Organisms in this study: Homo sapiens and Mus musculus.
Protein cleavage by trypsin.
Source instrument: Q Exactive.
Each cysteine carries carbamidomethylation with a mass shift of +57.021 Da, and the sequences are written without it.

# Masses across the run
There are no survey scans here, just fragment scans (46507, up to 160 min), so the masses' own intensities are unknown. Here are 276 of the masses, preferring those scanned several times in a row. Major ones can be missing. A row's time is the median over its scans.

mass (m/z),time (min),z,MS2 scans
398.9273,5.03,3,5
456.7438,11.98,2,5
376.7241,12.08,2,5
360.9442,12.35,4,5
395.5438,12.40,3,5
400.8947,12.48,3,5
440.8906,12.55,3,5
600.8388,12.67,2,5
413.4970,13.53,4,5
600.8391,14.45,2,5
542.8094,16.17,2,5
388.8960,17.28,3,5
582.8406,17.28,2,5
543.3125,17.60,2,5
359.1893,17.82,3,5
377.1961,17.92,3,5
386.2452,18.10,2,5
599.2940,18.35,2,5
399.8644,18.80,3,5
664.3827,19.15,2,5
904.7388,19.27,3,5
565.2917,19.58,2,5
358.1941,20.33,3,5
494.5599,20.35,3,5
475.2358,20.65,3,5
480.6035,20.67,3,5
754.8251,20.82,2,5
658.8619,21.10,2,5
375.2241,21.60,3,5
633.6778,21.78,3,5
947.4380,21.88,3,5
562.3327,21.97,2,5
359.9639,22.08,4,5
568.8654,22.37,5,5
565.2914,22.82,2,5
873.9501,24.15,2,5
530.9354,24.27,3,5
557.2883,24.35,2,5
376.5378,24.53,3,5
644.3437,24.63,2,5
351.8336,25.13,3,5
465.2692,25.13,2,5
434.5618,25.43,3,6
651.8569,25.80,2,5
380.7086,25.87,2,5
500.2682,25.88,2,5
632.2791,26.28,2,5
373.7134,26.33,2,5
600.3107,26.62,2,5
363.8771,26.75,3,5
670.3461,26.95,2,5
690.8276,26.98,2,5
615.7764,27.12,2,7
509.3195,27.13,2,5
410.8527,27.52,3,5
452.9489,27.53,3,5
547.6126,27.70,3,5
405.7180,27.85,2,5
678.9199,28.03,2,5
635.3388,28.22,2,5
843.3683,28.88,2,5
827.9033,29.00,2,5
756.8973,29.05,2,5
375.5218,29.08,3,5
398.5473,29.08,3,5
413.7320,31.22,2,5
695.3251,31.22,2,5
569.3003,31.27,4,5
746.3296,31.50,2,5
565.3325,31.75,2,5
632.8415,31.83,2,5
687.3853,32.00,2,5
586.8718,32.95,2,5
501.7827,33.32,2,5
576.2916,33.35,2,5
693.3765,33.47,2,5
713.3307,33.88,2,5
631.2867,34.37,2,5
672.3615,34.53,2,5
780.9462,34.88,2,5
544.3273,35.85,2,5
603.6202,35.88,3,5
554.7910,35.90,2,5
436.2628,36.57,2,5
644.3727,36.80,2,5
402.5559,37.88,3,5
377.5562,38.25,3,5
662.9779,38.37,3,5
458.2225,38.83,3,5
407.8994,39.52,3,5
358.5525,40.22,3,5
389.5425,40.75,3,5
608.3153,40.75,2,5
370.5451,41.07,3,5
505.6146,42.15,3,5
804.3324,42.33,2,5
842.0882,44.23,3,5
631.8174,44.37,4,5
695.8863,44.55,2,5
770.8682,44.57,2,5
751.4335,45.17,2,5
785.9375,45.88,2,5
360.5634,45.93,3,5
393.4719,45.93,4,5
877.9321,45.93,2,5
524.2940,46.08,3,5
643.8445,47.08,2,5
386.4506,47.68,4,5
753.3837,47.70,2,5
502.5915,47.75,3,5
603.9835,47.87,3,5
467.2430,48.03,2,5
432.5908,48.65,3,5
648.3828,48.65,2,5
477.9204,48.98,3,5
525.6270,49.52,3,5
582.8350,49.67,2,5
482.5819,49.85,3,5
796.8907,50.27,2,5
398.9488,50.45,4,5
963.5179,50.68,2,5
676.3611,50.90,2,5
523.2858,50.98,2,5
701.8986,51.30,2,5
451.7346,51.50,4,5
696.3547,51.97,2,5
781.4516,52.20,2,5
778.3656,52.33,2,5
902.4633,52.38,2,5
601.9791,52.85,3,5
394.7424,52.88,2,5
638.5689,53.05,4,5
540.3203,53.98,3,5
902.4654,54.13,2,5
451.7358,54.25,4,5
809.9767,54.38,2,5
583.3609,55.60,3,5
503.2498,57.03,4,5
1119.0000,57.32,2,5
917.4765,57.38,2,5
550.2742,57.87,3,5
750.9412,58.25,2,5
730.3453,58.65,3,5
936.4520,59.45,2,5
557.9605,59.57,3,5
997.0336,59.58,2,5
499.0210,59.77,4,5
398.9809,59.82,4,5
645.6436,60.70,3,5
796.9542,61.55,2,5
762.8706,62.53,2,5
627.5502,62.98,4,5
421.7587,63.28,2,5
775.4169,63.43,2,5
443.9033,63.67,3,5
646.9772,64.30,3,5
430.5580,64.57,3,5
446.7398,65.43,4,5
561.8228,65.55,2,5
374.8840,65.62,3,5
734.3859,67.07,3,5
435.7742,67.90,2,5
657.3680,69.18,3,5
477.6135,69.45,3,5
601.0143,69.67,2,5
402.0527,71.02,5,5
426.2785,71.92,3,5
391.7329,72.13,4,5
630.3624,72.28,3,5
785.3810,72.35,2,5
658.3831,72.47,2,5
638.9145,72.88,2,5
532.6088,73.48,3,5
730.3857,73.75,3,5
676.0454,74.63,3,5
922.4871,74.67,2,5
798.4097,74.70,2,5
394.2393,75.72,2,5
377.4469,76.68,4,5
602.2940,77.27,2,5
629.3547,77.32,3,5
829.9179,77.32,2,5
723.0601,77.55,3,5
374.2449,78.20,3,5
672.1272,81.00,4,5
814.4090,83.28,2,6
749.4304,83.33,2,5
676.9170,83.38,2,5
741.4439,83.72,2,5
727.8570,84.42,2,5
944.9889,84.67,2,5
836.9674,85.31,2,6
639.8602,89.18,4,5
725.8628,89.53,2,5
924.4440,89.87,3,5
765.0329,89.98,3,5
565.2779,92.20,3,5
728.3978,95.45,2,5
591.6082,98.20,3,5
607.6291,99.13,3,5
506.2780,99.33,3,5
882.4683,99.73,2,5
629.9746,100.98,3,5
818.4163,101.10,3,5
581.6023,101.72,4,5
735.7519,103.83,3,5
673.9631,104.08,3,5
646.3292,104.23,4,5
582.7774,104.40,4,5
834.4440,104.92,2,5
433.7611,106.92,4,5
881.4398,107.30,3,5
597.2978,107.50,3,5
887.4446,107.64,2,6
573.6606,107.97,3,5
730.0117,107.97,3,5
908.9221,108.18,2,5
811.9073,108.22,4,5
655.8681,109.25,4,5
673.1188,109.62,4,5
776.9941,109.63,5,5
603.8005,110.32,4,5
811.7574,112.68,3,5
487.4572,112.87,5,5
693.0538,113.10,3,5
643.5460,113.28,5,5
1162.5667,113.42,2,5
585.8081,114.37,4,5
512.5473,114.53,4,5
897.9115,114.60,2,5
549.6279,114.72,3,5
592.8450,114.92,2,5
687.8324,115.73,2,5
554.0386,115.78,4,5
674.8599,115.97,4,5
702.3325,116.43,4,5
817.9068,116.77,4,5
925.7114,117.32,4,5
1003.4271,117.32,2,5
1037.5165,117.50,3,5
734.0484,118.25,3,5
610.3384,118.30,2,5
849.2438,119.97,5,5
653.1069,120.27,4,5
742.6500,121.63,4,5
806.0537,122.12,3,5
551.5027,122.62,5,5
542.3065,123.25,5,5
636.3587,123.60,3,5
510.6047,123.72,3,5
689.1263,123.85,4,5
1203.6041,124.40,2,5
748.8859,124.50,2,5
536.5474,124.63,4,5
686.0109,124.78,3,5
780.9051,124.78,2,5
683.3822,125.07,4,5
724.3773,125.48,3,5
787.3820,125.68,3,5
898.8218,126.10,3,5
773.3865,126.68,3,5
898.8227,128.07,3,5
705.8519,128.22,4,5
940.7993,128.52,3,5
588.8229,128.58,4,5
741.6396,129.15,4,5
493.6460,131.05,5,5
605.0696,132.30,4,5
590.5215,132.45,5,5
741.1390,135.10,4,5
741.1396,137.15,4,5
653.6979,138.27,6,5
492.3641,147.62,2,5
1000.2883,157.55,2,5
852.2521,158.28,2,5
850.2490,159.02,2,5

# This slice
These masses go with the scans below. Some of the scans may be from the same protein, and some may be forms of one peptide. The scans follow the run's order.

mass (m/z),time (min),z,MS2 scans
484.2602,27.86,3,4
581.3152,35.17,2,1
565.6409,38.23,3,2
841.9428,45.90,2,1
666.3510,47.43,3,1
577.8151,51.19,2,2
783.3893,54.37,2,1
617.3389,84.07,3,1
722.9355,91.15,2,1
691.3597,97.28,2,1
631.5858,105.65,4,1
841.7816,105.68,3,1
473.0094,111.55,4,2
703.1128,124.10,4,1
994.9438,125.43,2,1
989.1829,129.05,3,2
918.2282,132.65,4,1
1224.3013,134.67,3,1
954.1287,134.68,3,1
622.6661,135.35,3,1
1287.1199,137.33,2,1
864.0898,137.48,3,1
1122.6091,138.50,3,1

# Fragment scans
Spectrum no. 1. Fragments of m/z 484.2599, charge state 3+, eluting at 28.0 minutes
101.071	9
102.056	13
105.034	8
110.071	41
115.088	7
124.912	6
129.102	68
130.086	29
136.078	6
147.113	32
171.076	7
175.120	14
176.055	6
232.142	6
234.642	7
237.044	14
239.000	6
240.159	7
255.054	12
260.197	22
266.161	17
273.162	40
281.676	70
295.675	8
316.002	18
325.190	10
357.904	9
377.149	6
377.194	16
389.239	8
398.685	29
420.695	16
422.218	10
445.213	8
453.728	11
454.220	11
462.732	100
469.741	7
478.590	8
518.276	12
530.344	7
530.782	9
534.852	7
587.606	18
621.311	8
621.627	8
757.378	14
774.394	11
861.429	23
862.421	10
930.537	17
Peak assignments:
147.113: y1 +K
260.197: y2 +L
389.239: y3 +E
518.276: y4 +E
774.394: y6 +QQ
861.429: y7 +S
266.161: b2 +HK
295.675: b5++ +PQV
129.102: y1-H2O
130.086: y1-NH3
757.378: y6-NH3
422.218: y7-H2O++
101.071: imm Q
102.056: imm E
110.071: imm H
Interpretation: HKPQVSQQEELK
Reliability: confident, 99%
Lower-ranked matches: none found
From: Ubiquinol-cytochrome c reductase complex assembly factor 6 (UQCC6, Q69YU5)

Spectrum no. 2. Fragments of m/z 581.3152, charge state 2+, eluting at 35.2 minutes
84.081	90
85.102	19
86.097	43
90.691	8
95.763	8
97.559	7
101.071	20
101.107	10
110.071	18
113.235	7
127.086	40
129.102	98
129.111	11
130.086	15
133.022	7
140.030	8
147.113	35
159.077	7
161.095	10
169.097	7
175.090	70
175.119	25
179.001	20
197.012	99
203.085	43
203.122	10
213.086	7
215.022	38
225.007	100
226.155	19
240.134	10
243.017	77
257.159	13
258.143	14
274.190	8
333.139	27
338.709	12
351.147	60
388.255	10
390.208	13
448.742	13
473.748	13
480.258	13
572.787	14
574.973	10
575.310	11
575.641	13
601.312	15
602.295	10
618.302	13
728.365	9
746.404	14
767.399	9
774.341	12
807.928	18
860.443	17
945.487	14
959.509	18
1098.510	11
Peak assignments: none made
Interpretation: no confident match

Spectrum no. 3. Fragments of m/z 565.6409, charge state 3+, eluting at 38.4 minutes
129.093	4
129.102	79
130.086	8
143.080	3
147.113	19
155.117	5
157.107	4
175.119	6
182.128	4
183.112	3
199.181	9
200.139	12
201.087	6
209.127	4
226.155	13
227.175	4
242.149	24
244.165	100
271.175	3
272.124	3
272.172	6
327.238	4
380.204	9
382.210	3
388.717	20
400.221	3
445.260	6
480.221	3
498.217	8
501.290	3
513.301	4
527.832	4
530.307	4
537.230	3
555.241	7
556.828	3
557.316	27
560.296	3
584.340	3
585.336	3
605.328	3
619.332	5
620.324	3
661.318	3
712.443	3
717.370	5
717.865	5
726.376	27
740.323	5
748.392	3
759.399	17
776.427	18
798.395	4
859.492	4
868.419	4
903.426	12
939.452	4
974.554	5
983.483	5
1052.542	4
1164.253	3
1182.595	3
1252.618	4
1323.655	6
Peak assignments:
147.113: y1 +K
244.165: y2 +P
798.395: y8
983.483: y10 +GQ
1182.595: y12 +AK
748.392: y15++ +AEL
200.139: b2 +KA
271.175: b3 +A
400.221: b4 +E
513.301: b5 +L
584.340: b6 +A
712.443: b7 +K
619.332: b13++
726.376: b15++ +VD
129.102: y1-H2O
130.086: y1-NH3
226.155: y2-H2O
182.128: b2-H2O
183.112: b2-NH3
382.210: b4-H2O
717.370: b15-H2O++
717.865: b15-NH3++
272.124: internal AAE
498.217: internal PGEVD
Interpretation: KAAELAKGQGPGEVDPK
Reliability: confident, 99%
Lower-ranked matches: none found
From: NADH dehydrogenase [ubiquinone] 1 beta subcomplex subunit 7 (NDUFB7, P17568)

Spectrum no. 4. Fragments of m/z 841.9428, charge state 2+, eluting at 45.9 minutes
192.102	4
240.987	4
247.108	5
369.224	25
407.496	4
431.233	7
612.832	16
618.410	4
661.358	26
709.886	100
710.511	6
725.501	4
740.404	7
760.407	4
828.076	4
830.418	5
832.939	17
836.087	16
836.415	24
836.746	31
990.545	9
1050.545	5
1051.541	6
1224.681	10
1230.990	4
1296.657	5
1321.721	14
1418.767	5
Peak assignments:
369.224: y3 +PRP
740.404: y7
990.545: y9 +HI
612.832: y11++ +PH
1321.721: y12 +P
661.358: y12++
1418.767: y13 +P
709.886: y13++
760.407: y14++ +T
247.108: b2-H2O
1296.657: b12-H2O
832.939: precursor-H2O++
Interpretation: YTPPPHHIGKGEPRP
Reliability: confident, 99%
Lower-ranked matches: none found
From: NADH dehydrogenase [ubiquinone] iron-sulfur protein 5 (NDUFS5, O43920)

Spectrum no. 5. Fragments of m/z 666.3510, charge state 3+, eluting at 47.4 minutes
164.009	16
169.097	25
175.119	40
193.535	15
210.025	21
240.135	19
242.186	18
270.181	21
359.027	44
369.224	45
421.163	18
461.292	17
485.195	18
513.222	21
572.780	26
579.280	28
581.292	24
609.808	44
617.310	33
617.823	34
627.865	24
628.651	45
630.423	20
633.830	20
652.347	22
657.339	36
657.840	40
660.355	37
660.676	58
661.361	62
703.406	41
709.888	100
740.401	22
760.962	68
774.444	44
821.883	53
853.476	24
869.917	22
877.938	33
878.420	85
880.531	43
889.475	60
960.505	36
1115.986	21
Compared with scan 4, this peptide measures about 314.16 Da heavier. Shared peaks include that scan's y3, y7, y12++ and y13++.
Peak assignments:
369.224: y3 +PRP
740.401: y7
661.361: y12++
709.888: y13++ +P
579.280: b5
572.780: b10++
657.840: b12++ +IG
652.347: y12-H2O++
660.355: precursor-H2O+++
660.676: precursor-NH3+++
Interpretation: EGKYTPPPHHIGKGEPRP
Reliability: probable, 90%
Lower-ranked matches: none found
From: NADH dehydrogenase [ubiquinone] iron-sulfur protein 5 (NDUFS5, O43920)

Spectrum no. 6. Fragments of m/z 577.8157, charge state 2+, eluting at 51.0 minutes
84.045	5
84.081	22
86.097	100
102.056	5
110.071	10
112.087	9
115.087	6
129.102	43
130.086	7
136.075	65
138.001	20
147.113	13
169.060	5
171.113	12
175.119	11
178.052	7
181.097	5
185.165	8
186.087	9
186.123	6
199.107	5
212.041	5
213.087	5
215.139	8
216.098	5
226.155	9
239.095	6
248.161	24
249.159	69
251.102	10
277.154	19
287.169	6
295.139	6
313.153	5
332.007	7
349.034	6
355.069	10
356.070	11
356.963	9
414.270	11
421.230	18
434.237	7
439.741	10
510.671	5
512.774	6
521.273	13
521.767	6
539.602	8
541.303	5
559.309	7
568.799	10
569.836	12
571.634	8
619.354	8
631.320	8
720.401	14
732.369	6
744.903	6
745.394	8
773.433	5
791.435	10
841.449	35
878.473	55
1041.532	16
Peak assignments:
147.113: y1 +K
248.161: y2 +T
434.237: y3 +W
619.354: y5 +GK
720.401: y6 +T
791.435: y7 +A
878.473: y8 +S
439.741: y8++
1041.532: y9 +Y
521.273: y9++
277.154: b2 +IY
129.102: y1-H2O
130.086: y1-NH3
773.433: y7-H2O
249.159: a2
568.799: precursor-H2O++
186.123: internal GK
251.102: internal YS
287.169: internal TGK
84.081: imm K-NH3
86.097: imm L/I
136.075: imm Y
Interpretation: IYSATGKWTK
Reliability: confident, 99%
Lower-ranked matches: none found
From: Leucine--tRNA ligase, mitochondrial (LARS2, Q15031)

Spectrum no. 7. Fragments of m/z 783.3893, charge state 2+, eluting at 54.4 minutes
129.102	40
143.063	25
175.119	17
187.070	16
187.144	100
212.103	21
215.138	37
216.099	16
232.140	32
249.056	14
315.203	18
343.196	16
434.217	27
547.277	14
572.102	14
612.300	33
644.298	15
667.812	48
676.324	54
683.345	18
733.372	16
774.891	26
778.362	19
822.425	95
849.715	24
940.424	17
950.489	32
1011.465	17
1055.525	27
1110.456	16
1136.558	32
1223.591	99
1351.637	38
Peak assignments:
175.119: y1 +R
232.140: y2 +G
434.217: y4 +MA
822.425: y7 +PYK
950.489: y8 +Q
1136.558: y10 +GE
1223.591: y11 +S
612.300: y11++
1351.637: y12 +Q
676.324: y12++
215.138: b2 +TI
343.196: b3 +Q
667.812: b12++
187.144: a2
315.203: a3
774.891: precursor-NH3++
187.070: internal GE
216.099: internal QS
Interpretation: TIQSGEQPYKMAGR
Reliability: confident, 99%
Lower-ranked matches: none found
From: NADH dehydrogenase [ubiquinone] iron-sulfur protein 5 (NDUFS5, O43920)

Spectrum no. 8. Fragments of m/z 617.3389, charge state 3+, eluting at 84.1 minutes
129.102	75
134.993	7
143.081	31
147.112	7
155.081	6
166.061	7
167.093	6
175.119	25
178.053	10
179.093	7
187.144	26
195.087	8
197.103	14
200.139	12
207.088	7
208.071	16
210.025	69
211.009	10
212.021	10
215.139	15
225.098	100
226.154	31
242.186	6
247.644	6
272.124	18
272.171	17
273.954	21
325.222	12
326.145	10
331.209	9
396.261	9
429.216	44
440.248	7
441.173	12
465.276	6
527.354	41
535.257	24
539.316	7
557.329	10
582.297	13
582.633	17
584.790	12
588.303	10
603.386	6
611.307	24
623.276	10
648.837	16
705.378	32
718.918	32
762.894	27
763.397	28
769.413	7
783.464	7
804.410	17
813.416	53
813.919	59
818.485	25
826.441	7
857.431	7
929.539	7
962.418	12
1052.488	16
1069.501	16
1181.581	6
Peak assignments:
527.354: y5
143.081: b2 +AA
272.124: b3 +E
769.413: b8
826.441: b9 +G
Interpretation: AAELAKGQGPGEVDPKVAL
Reliability: probable, 90%
Lower-ranked matches: none found
From: NADH dehydrogenase [ubiquinone] 1 beta subcomplex subunit 7 (NDUFB7, P17568)

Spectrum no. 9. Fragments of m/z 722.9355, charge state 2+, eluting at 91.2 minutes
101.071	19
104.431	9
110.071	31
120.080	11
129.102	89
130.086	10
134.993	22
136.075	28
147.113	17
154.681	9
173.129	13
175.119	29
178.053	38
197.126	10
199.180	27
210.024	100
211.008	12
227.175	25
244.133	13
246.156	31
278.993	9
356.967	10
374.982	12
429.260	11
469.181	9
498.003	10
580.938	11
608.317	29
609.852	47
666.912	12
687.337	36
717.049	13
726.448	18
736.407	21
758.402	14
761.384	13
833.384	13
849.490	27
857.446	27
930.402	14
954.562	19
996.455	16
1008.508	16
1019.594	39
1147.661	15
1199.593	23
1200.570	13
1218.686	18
Peak assignments:
175.119: y1 +R
608.317: y5
736.407: y6 +K
849.490: y7 +I
1019.594: y9 +GL
1147.661: y10 +Q
1218.686: y11 +A
609.852: y11++
227.175: b2 +LL
199.180: a2
101.071: imm Q
120.080: imm F
Interpretation: LLAQGLIKGQTFR
Reliability: confident, 99%
Lower-ranked matches: none found
From: Leucine--tRNA ligase, mitochondrial (LARS2, Q15031)

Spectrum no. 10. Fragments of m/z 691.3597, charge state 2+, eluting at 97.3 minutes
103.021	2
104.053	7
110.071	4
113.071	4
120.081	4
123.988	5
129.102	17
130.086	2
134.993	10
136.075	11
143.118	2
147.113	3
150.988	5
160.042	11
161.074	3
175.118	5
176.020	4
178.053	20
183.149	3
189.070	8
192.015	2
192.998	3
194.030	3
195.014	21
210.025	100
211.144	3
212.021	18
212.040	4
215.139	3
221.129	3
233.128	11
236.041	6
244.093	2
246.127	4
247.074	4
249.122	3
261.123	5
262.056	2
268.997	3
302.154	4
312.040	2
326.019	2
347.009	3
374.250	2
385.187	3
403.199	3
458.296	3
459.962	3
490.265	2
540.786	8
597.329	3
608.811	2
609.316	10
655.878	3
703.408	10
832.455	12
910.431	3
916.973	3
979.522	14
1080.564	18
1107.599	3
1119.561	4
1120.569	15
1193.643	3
Peak assignments:
175.118: y1 +R
374.250: y3 +KA
703.408: y6 +SIE
832.455: y7 +E
979.522: y8 +F
490.265: y8++
1080.564: y9 +T
540.786: y9++
1193.643: y10 +I
597.329: y10++
189.070: b2 +GM
302.154: b3 +I
403.199: b4 +T
385.187: b4-H2O
161.074: a2
104.053: imm M
120.081: imm F
Interpretation: GMITFESIEKAR
Reliability: confident, 99%
Lower-ranked matches: none found
From: Plasminogen receptor (KT) (PLGRKT, Q9HBL7)

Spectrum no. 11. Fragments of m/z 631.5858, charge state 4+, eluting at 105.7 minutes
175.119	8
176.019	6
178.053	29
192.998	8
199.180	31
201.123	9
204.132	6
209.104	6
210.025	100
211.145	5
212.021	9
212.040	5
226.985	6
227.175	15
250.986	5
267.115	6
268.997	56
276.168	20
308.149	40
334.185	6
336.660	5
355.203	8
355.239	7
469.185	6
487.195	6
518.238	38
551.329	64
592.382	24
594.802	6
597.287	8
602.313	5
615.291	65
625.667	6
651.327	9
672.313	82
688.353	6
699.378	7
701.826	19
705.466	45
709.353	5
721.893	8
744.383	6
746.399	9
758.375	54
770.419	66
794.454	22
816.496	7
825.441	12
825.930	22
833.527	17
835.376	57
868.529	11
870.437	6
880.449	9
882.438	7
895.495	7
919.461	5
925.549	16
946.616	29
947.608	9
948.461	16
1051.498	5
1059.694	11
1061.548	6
Peak assignments:
551.329: y5
276.168: y5++
794.454: y8 +GSV
895.495: y9 +T
211.145: b2 +LP
355.203: b4 +SG
651.327: b11++
758.375: b13++ +VD
201.123: y2-NH3
870.437: b8-NH3
Interpretation: LPSGQYLQREEVDLTGSVPVHAK
Reliability: probable, 90%
Lower-ranked matches: none found
From: Leucine--tRNA ligase, mitochondrial (LARS2, Q15031)
Probable co-eluting peptide: LLQPPKGVLLYGPPGCGK, 3+, precursor 632.03. Ions: y2 204.132, b2 227.175, y5 518.238, y6 615.291, y7 672.313, b8 833.527, y8 835.376, y9 948.461, b10 1059.694, y10 1061.548

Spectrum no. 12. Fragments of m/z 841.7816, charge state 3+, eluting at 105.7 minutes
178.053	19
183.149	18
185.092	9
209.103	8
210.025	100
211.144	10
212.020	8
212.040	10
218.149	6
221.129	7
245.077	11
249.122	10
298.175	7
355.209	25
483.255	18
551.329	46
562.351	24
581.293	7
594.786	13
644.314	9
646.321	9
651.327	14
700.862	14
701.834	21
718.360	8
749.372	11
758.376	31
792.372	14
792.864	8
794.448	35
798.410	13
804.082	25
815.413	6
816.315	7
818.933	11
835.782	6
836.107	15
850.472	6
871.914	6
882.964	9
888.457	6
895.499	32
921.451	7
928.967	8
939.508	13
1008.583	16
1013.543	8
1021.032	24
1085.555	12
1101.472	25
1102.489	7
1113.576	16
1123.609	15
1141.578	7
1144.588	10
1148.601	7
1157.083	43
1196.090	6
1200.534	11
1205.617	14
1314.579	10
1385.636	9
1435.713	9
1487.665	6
Same neutral mass as scan 11, in a different charge state and at about the same time. Shared peaks include scan 11's b2, b11++, b13++, y5, y8 and y9.
Peak assignments:
218.149: y2 +AK
355.209: y3 +H
551.329: y5 +PV
794.448: y8 +GSV
895.499: y9 +T
1008.583: y10 +L
1123.609: y11 +D
818.933: y15++
882.964: y16++ +Q
939.508: y17++ +L
1021.032: y18++ +Y
1113.576: y20++ +GQ
1157.083: y21++ +S
1205.617: y22++ +P
804.082: y22+++
211.144: b2 +LP
298.175: b3 +S
483.255: b5 +GQ
646.321: b6 +Y
651.327: b11++
700.862: b12++ +V
758.376: b13++ +D
749.372: b13-H2O++
1144.588: b21-H2O++
183.149: a2
836.107: precursor-NH3+++
185.092: internal PS
209.103: internal HA
Interpretation: LPSGQYLQREEVDLTGSVPVHAK
Reliability: confident, 99%
Lower-ranked matches: none found
From: Leucine--tRNA ligase, mitochondrial (LARS2, Q15031)

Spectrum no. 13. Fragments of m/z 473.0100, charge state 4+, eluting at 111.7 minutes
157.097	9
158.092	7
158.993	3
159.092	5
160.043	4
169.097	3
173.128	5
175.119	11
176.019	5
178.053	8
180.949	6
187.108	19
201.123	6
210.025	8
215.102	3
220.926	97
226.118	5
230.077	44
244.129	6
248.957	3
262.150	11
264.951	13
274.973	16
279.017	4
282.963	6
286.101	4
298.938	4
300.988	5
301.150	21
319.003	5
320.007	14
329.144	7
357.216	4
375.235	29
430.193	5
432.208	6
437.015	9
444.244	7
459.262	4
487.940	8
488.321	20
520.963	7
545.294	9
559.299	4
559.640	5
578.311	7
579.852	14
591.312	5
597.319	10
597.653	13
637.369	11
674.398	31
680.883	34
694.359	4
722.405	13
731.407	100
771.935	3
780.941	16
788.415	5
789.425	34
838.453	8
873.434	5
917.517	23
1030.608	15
Peak assignments:
175.119: y1 +R
262.150: y2 +S
375.235: y3 +I
488.321: y4 +L
674.398: y5 +W
789.425: y6 +D
917.517: y7 +K
459.262: y7++
1030.608: y8 +L
579.852: y9++ +K
637.369: y10++ +D
680.883: y11++ +S
731.407: y12++ +T
487.940: y12+++
780.941: y13++ +V
520.963: y13+++
838.453: y14++ +D
559.299: y14+++
578.311: y15+++ +G
597.319: y16+++ +G
157.097: b2 +VG
329.144: b4 +GD
158.092: y1-NH3
722.405: y12-H2O++
771.935: y13-H2O++
301.150: a4
173.128: internal VT-CO
187.108: internal DV-CO
201.123: internal VT
215.102: internal DV
230.077: internal GGD
244.129: internal DK
357.216: internal DKL
432.208: internal TSDK
444.244: internal SDKL
159.092: imm W
597.653: y16+++ iso1
Interpretation: VGGDVTSDKLKDWLISR
Reliability: confident, 99%
Lower-ranked matches: none found
From: Leucine--tRNA ligase, mitochondrial (LARS2, Q15031)

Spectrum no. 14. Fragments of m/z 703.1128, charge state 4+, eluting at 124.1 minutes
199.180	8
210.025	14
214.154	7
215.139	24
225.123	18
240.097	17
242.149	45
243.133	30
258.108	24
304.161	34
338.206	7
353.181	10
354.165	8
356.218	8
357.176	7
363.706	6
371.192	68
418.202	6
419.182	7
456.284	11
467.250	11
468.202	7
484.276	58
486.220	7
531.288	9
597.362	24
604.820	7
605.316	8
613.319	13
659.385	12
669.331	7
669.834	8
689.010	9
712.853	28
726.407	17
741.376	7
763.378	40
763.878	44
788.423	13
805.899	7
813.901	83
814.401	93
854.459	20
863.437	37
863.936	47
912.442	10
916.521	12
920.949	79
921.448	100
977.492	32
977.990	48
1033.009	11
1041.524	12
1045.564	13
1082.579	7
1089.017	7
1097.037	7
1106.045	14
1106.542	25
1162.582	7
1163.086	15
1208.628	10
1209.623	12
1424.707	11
Peak assignments:
304.161: y2 +ER
418.202: y3 +N
531.288: y4 +L
659.385: y5 +K
788.423: y6 +E
916.521: y7 +K
1045.564: y8 +E
1208.628: y9 +Y
604.820: y9++
669.331: y10++ +E
1424.707: y11 +S
712.853: y11++
763.378: y12++ +T
813.901: y13++ +T
242.149: b2 +IQ
371.192: b3 +E
484.276: b4 +I
225.123: b2-NH3
353.181: b3-H2O
354.165: b3-NH3
467.250: b4-NH3
214.154: a2
456.284: a4
357.176: internal QLD
486.220: internal EQLD
605.316: y9++ iso1
669.834: y10++ iso1
763.878: y12++ iso1
814.401: y13++ iso1
1209.623: y9 iso1
Interpretation: IQEITEQLDITTSEYEKEKLNER
Reliability: probable, 90%
Lower-ranked matches: none found
From: 60 kDa heat shock protein, mitochondrial (Hspd1, P63038, Mus musculus)

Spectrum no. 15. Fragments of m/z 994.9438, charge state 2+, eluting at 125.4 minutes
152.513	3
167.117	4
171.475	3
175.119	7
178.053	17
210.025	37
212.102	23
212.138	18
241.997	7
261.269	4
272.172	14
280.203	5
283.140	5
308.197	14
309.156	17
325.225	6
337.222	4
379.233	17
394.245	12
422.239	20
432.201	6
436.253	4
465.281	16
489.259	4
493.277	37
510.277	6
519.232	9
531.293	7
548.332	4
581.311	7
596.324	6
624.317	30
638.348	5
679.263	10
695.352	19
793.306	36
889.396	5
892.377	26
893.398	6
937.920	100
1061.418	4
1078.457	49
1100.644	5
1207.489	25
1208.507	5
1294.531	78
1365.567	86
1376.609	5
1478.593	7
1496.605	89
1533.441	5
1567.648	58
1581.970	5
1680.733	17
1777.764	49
Peak assignments:
175.119: y1 +R
272.172: y2 +P
432.201: y3 +C
519.232: y4 +S
679.263: y5 +C
793.306: y6 +N
892.377: y7 +V
1078.457: y8 +W
1207.489: y9 +E
1294.531: y10 +S
1365.567: y11 +A
1496.605: y12 +M
1567.648: y13 +A
1680.733: y14 +L
1777.764: y15 +P
889.396: y15++
937.920: y16++ +P
212.102: b3 +GGP
309.156: b4 +P
422.239: b5 +L
493.277: b6 +A
624.317: b7 +M
695.352: b8 +A
1061.418: y8-NH3
1478.593: y12-H2O
394.245: a5
465.281: a6
596.324: a7
308.197: internal PPL
379.233: internal PPLA
510.277: internal PPLAM
581.311: internal PPLAMA
Interpretation: GGPPLAMASEWVNCSCPR
Reliability: confident, 99%
Lower-ranked matches: none found
From: Leucine--tRNA ligase, mitochondrial (LARS2, Q15031)

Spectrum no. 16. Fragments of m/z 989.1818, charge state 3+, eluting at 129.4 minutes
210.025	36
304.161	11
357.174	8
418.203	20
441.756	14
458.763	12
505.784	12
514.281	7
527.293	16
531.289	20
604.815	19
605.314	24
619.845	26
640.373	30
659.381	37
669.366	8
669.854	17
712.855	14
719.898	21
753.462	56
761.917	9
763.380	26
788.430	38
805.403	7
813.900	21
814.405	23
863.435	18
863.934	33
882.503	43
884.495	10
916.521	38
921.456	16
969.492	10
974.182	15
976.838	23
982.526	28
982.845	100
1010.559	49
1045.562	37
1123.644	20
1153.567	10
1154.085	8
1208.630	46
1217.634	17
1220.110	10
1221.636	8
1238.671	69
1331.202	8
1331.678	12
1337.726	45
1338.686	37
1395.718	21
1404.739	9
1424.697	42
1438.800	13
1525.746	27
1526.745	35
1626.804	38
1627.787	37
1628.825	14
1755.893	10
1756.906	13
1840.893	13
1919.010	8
Against scan 14, this peptide measures about 156.10 Da heavier. Shared peaks include that scan's y7, y8, y9, y9++, y11, y11++, y12++ and y13++. Shifted by that mass: that scan's b3 to 527.293 (b4 here), b4 to 640.373 (b5 here).
Peak assignments:
304.161: y2 +ER
418.203: y3 +N
531.289: y4 +L
659.381: y5 +K
788.430: y6 +E
916.521: y7 +K
458.763: y7++
1045.562: y8 +E
1208.630: y9 +Y
604.815: y9++
1424.697: y11 +SE
712.855: y11++
1525.746: y12 +T
763.380: y12++
1626.804: y13 +T
813.900: y13++
1220.110: y20++
527.293: b4
640.373: b5 +I
1331.678: b22++
514.281: y8-H2O++
605.314: b10-NH3++
357.174: internal QLD
814.405: y13++ iso1
1526.745: y12 iso1
Interpretation: RIQEITEQLDITTSEYEKEKLNER
Reliability: probable, 90%
Lower-ranked matches: none found
From: 60 kDa heat shock protein, mitochondrial (Hspd1, P63038, Mus musculus)

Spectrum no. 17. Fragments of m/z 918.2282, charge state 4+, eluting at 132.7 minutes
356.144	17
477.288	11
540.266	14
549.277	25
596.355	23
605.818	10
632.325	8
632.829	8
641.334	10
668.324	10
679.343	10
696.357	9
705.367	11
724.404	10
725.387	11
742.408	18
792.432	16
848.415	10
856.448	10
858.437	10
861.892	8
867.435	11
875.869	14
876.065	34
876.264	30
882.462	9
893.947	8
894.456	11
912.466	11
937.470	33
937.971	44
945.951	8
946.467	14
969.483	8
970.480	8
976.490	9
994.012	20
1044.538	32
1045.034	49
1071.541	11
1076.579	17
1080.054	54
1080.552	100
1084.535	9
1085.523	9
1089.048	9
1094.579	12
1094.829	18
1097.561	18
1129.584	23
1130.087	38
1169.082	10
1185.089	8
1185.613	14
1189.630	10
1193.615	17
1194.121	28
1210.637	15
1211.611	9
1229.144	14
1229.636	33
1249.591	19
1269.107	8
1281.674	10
Peak assignments:
477.288: y4
679.343: y6 +SD
792.432: y7 +I
1076.579: y10 +GNI
742.408: b7
1097.561: b10 +PEE
549.277: b10++
1210.637: b11 +I
605.818: b11++
1281.674: b12 +A
641.334: b12++
705.367: b13++ +Q
724.404: b7-H2O
725.387: b7-NH3
540.266: b10-H2O++
1193.615: b11-NH3
632.325: b12-H2O++
632.829: b12-NH3++
696.357: b13-H2O++
356.144: internal PEE
668.324: internal PEEIAQ
Interpretation: QSKPVTTPEEIAQVATISANGDKDIGNIISDAMKK
Reliability: probable, 90%
Lower-ranked matches: none found
From: 60 kDa heat shock protein, mitochondrial (Hspd1, P63038, Mus musculus)

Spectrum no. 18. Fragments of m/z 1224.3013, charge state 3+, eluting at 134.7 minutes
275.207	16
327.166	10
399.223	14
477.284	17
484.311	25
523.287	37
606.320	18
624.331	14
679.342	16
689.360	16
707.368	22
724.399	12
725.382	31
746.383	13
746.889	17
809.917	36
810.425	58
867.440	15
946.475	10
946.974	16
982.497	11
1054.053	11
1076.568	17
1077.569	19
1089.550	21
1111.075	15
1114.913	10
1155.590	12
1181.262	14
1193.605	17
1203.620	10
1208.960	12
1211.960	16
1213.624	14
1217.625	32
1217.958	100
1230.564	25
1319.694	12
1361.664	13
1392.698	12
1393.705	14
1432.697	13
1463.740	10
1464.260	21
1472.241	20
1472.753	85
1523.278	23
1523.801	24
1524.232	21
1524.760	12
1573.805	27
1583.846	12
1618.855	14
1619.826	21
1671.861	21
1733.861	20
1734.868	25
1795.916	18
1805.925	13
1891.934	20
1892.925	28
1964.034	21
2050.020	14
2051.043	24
Peak assignments:
275.207: y2 +KK
477.284: y4 +AM
679.342: y6 +SD
1076.568: y10
327.166: b3-NH3
523.287: b5-NH3
624.331: b6-NH3
724.399: b7-H2O
725.382: b7-NH3
1193.605: b11-NH3
1392.698: b13-NH3
746.383: b14-NH3++
2050.020: b20-NH3
1111.075: b22-H2O++
746.889: b14-NH3++ iso1
1077.569: y10 iso1
1393.705: b13-NH3 iso1
Interpretation: QSKPVTTPEEIAQVATISAN(deam)GDKDIGNIISDAMKK
Reliability: possible, 45%
Lower-ranked matches: something unlisted (possible, 55%)
From: 60 kDa heat shock protein, mitochondrial (Hspd1, P63038, Mus musculus), if the peptide is right

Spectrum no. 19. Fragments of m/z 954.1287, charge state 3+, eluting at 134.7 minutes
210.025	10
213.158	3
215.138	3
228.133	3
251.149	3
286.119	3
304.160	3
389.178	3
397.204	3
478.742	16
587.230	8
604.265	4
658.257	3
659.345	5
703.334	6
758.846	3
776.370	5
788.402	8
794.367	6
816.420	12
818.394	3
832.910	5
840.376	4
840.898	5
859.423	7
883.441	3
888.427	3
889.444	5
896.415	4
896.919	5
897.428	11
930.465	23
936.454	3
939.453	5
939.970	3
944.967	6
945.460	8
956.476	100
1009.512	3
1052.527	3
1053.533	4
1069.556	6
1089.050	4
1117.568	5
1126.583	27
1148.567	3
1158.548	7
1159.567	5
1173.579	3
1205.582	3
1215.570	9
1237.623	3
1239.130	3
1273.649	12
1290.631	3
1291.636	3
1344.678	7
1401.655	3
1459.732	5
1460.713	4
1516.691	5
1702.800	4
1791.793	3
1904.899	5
Peak assignments:
304.160: y2 +ER
659.345: y6
788.402: y7 +E
859.423: y8 +A
956.476: y9 +P
478.742: y9++
1069.556: y10 +L
1126.583: y11 +G
1273.649: y12 +F
1344.678: y13 +A
1459.732: y14 +D
1702.800: y16 +GW
604.265: b5
703.334: b6 +V
816.420: b7 +I
930.465: b8 +N
1158.548: b10 +PM
1215.570: b11 +G
1401.655: b12 +W
1516.691: b13 +D
758.846: b13++
794.367: b14++ +A
1791.793: b16 +FG
896.415: b16++
1904.899: b17 +L
939.453: y9-NH3
1052.527: y10-NH3
1009.512: b9-H2O
213.158: internal VI
228.133: internal QV
286.119: internal PMG
587.230: internal PMGWD
896.919: b16++ iso1
897.428: b16++ iso2
1053.533: y10-NH3 iso1
Interpretation: MRGMQVINPMGWDAFGLPAENAAVER
Reliability: confident, 99%
Lower-ranked matches: none found
From: Leucine--tRNA ligase, mitochondrial (LARS2, Q15031)

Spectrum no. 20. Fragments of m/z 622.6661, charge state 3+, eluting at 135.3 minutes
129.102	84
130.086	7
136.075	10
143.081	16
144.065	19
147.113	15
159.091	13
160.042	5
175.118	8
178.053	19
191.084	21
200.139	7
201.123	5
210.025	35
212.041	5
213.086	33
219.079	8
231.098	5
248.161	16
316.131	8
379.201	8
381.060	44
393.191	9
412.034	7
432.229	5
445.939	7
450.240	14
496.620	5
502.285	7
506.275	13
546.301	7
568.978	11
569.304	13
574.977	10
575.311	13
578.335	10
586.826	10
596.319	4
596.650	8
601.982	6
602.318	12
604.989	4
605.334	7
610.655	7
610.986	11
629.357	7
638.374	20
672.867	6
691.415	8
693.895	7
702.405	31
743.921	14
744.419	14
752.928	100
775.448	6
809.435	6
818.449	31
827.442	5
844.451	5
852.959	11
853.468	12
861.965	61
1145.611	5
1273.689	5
Peak assignments:
147.113: y1 +K
248.161: y2 +T
379.201: y3 +M
450.240: y4 +A
578.335: y5 +K
691.415: y6 +I
638.374: y11++
702.405: y12++ +Q
752.928: y13++ +T
502.285: y13+++
818.449: y14++ +M
861.965: y15++ +S
574.977: y15+++
144.065: b1 +(ac)-T
231.098: b2 +S
129.102: y1-H2O
130.086: y1-NH3
432.229: y4-H2O
693.895: y12-NH3++
743.921: y13-H2O++
744.419: y13-NH3++
809.435: y14-H2O++
852.959: y15-H2O++
213.086: b2-H2O
191.084: internal SM-CO
200.139: internal KA
201.123: internal SL
219.079: internal SM
575.311: y15+++ iso1
853.468: y15-H2O++ iso1
Interpretation: (ac)-TSMTQSLREVIKAMTK
Reliability: confident, 99%
Lower-ranked matches: none found
From: Acyl-coenzyme A thioesterase 13 (ACOT13, Q9NPJ3)

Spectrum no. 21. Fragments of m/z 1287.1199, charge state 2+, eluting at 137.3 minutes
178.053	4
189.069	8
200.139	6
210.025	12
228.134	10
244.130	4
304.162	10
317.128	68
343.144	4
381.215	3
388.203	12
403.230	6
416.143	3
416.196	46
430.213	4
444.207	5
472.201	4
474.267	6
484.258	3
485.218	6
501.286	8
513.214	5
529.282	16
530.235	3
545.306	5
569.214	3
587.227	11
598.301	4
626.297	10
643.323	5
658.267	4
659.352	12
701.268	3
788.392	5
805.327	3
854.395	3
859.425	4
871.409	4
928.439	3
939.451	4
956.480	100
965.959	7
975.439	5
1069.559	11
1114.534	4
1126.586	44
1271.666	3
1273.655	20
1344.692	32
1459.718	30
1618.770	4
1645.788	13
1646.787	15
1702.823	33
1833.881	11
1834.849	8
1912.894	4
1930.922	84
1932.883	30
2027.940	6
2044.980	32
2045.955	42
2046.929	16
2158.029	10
Relative to scan 19, this peptide measures about 287.14 Da lighter. The peaks in common include that scan's y8, y9, y10, y11, y12, y13, y14 and y16. Moved by the same mass: that scan's b5 to 317.128 (b3 here), b6 to 416.196 (b4 here), b7 to 529.282 (b5 here), b8 to 643.323 (b6 here), b10 to 871.409 (b8 here).
Peak assignments:
304.162: y2 +ER
403.230: y3 +V
474.267: y4 +A
545.306: y5 +A
659.352: y6 +N
788.392: y7 +E
859.425: y8 +A
956.480: y9 +P
1069.559: y10 +L
1126.586: y11 +G
1273.655: y12 +F
1344.692: y13 +A
1459.718: y14 +D
1645.788: y15 +W
1702.823: y16 +G
1833.881: y17 +M
1930.922: y18 +P
965.959: y18++
2044.980: y19 +N
2158.029: y20 +I
189.069: b2 +GM
317.128: b3 +Q
416.196: b4 +V
529.282: b5 +I
643.323: b6 +N
871.409: b8 +PM
928.439: b9 +G
939.451: y9-NH3
1912.894: y18-H2O
2027.940: y19-NH3
626.297: b6-NH3
854.395: b8-NH3
388.203: a4
501.286: a5
200.139: internal QV-CO
228.134: internal QV
343.144: internal NPM
472.201: internal PMGW
587.227: internal PMGWD
658.267: internal PMGWDA
1646.787: y15 iso1
Interpretation: GMQVINPMGWDAFGLPAENAAVER
Reliability: confident, 99%
Lower-ranked matches: none found
From: Leucine--tRNA ligase, mitochondrial (LARS2, Q15031)

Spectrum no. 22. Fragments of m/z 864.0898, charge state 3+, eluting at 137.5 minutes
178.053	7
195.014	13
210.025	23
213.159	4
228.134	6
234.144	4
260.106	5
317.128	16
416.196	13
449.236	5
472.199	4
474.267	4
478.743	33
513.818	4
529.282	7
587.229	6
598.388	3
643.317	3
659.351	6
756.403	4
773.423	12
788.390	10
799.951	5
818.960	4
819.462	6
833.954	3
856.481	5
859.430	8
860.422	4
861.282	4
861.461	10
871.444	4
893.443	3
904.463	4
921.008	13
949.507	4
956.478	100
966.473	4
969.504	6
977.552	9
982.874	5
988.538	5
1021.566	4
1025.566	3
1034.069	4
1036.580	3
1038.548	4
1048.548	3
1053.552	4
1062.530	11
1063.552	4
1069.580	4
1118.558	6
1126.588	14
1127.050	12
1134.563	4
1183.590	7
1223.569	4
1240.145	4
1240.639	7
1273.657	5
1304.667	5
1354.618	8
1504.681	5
Peak assignments:
474.267: y4
659.351: y6 +NA
788.390: y7 +E
859.430: y8 +A
956.478: y9 +P
478.743: y9++
1126.588: y11 +GL
1273.657: y12 +F
317.128: b3 +GMQ
416.196: b4 +V
529.282: b5 +I
643.317: b6 +N
213.159: internal VI
228.134: internal QV
260.106: internal MQ
Interpretation: GMQVINPM(ox)GWDAFGLPAENAAVER picked at isotope +1
Reliability: probable, 85%
Lower-ranked matches: something unlisted (unlikely, 15%)
From: Leucine--tRNA ligase, mitochondrial (LARS2, Q15031)

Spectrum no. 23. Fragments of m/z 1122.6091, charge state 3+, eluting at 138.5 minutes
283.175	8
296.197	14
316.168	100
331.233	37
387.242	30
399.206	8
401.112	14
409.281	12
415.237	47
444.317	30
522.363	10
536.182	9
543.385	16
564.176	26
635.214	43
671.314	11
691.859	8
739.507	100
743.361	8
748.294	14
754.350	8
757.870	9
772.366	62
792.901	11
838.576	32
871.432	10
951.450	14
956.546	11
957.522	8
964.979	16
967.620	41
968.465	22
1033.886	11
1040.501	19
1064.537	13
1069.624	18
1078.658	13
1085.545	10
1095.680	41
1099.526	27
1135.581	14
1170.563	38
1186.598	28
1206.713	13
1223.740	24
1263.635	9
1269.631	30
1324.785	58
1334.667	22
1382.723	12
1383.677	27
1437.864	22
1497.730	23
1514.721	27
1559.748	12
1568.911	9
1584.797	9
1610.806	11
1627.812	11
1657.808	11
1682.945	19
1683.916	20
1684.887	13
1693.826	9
Peak assignments:
331.233: y3 +LAK
444.317: y4 +I
543.385: y5 +V
739.507: y7 +PV
838.576: y8 +V
967.620: y9 +E
1095.680: y10 +Q
1223.740: y11 +Q
1324.785: y12 +T
1437.864: y13 +L
1568.911: y14 +M
1682.945: y15 +N
316.168: b3 +MAL
415.237: b4 +V
1085.545: b10
1186.598: b11 +T
1382.723: b13 +PV
691.859: b13++
1584.797: b15 +MA
792.901: b15++
964.979: b18++ +VNM
1078.658: y10-NH3
1206.713: y11-NH3
387.242: a4
283.175: internal PGK
296.197: internal VPV
399.206: internal PVMA
409.281: internal PVVI
522.363: internal PVVIL
671.314: internal PGKDCL
Interpretation: MALVPGKDCLTPVMAVNMLTQQEVPVVILAK
Reliability: confident, 99%
Lower-ranked matches: none found
From: Leucine--tRNA ligase, mitochondrial (LARS2, Q15031)

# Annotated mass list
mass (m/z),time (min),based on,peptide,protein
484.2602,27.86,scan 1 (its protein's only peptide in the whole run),HKPQVSQQEELK,UQCC6 (rests on one peptide)
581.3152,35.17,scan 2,unknown,-
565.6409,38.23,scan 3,KAAELAKGQGPGEVDPK,NDUFB7
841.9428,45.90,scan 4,YTPPPHHIGKGEPRP,NDUFS5
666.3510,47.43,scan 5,EGKYTPPPHHIGKGEPRP,NDUFS5
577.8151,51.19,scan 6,IYSATGKWTK,LARS2
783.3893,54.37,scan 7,TIQSGEQPYKMAGR,NDUFS5
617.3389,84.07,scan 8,AAELAKGQGPGEVDPKVAL,NDUFB7
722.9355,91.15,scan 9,LLAQGLIKGQTFR,LARS2
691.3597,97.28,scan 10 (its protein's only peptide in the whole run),GMITFESIEKAR,PLGRKT (rests on one peptide)
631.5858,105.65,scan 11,LPSGQYLQREEVDLTGSVPVHAK,LARS2
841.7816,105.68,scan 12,LPSGQYLQREEVDLTGSVPVHAK,LARS2
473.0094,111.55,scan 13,VGGDVTSDKLKDWLISR,LARS2
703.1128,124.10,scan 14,IQEITEQLDITTSEYEKEKLNER,Hspd1
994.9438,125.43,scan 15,GGPPLAMASEWVNCSCPR,LARS2
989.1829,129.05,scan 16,RIQEITEQLDITTSEYEKEKLNER,Hspd1
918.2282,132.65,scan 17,QSKPVTTPEEIAQVATISANGDKDIGNIISDAMKK,Hspd1
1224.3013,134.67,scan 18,QSKPVTTPEEIAQVATISAN(deam)GDKDIGNIISDAMKK (only a guess),"Hspd1, if the peptide is right"
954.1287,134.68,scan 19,MRGMQVINPMGWDAFGLPAENAAVER,LARS2
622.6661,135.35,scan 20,(ac)-TSMTQSLREVIKAMTK,ACOT13
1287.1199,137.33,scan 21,GMQVINPMGWDAFGLPAENAAVER,LARS2
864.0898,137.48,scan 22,GMQVINPM(ox)GWDAFGLPAENAAVER picked at isotope +1,LARS2
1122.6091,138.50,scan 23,MALVPGKDCLTPVMAVNMLTQQEVPVVILAK,LARS2

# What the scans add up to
- Scans 3 and 8: 2 peptides of NADH dehydrogenase [ubiquinone] 1 beta subcomplex subunit 7 (NDUFB7, P17568). These scans cover residues 118-137 of its 137 residues.
- Scans 4, 5 and 7: 3 peptides of NADH dehydrogenase [ubiquinone] iron-sulfur protein 5 (NDUFS5, O43920). These scans cover residues 19-32 and 89-106 of its 106 residues.
- Scans 6, 9, 11, 12, 13, 15, 19, 21, 22 and 23: 8 peptides of Leucine--tRNA ligase, mitochondrial (LARS2, Q15031). These scans cover residues 40-49, 117-142, 333-363, 435-451, 491-508 and 593-628 of its 903 residues.
- Scans 14, 16 and 17: 3 peptides of 60 kDa heat shock protein, mitochondrial (Hspd1, P63038, Mus musculus). These scans cover residues 158-192 and 370-393 of its 573 residues. Scan 18 may belong here too.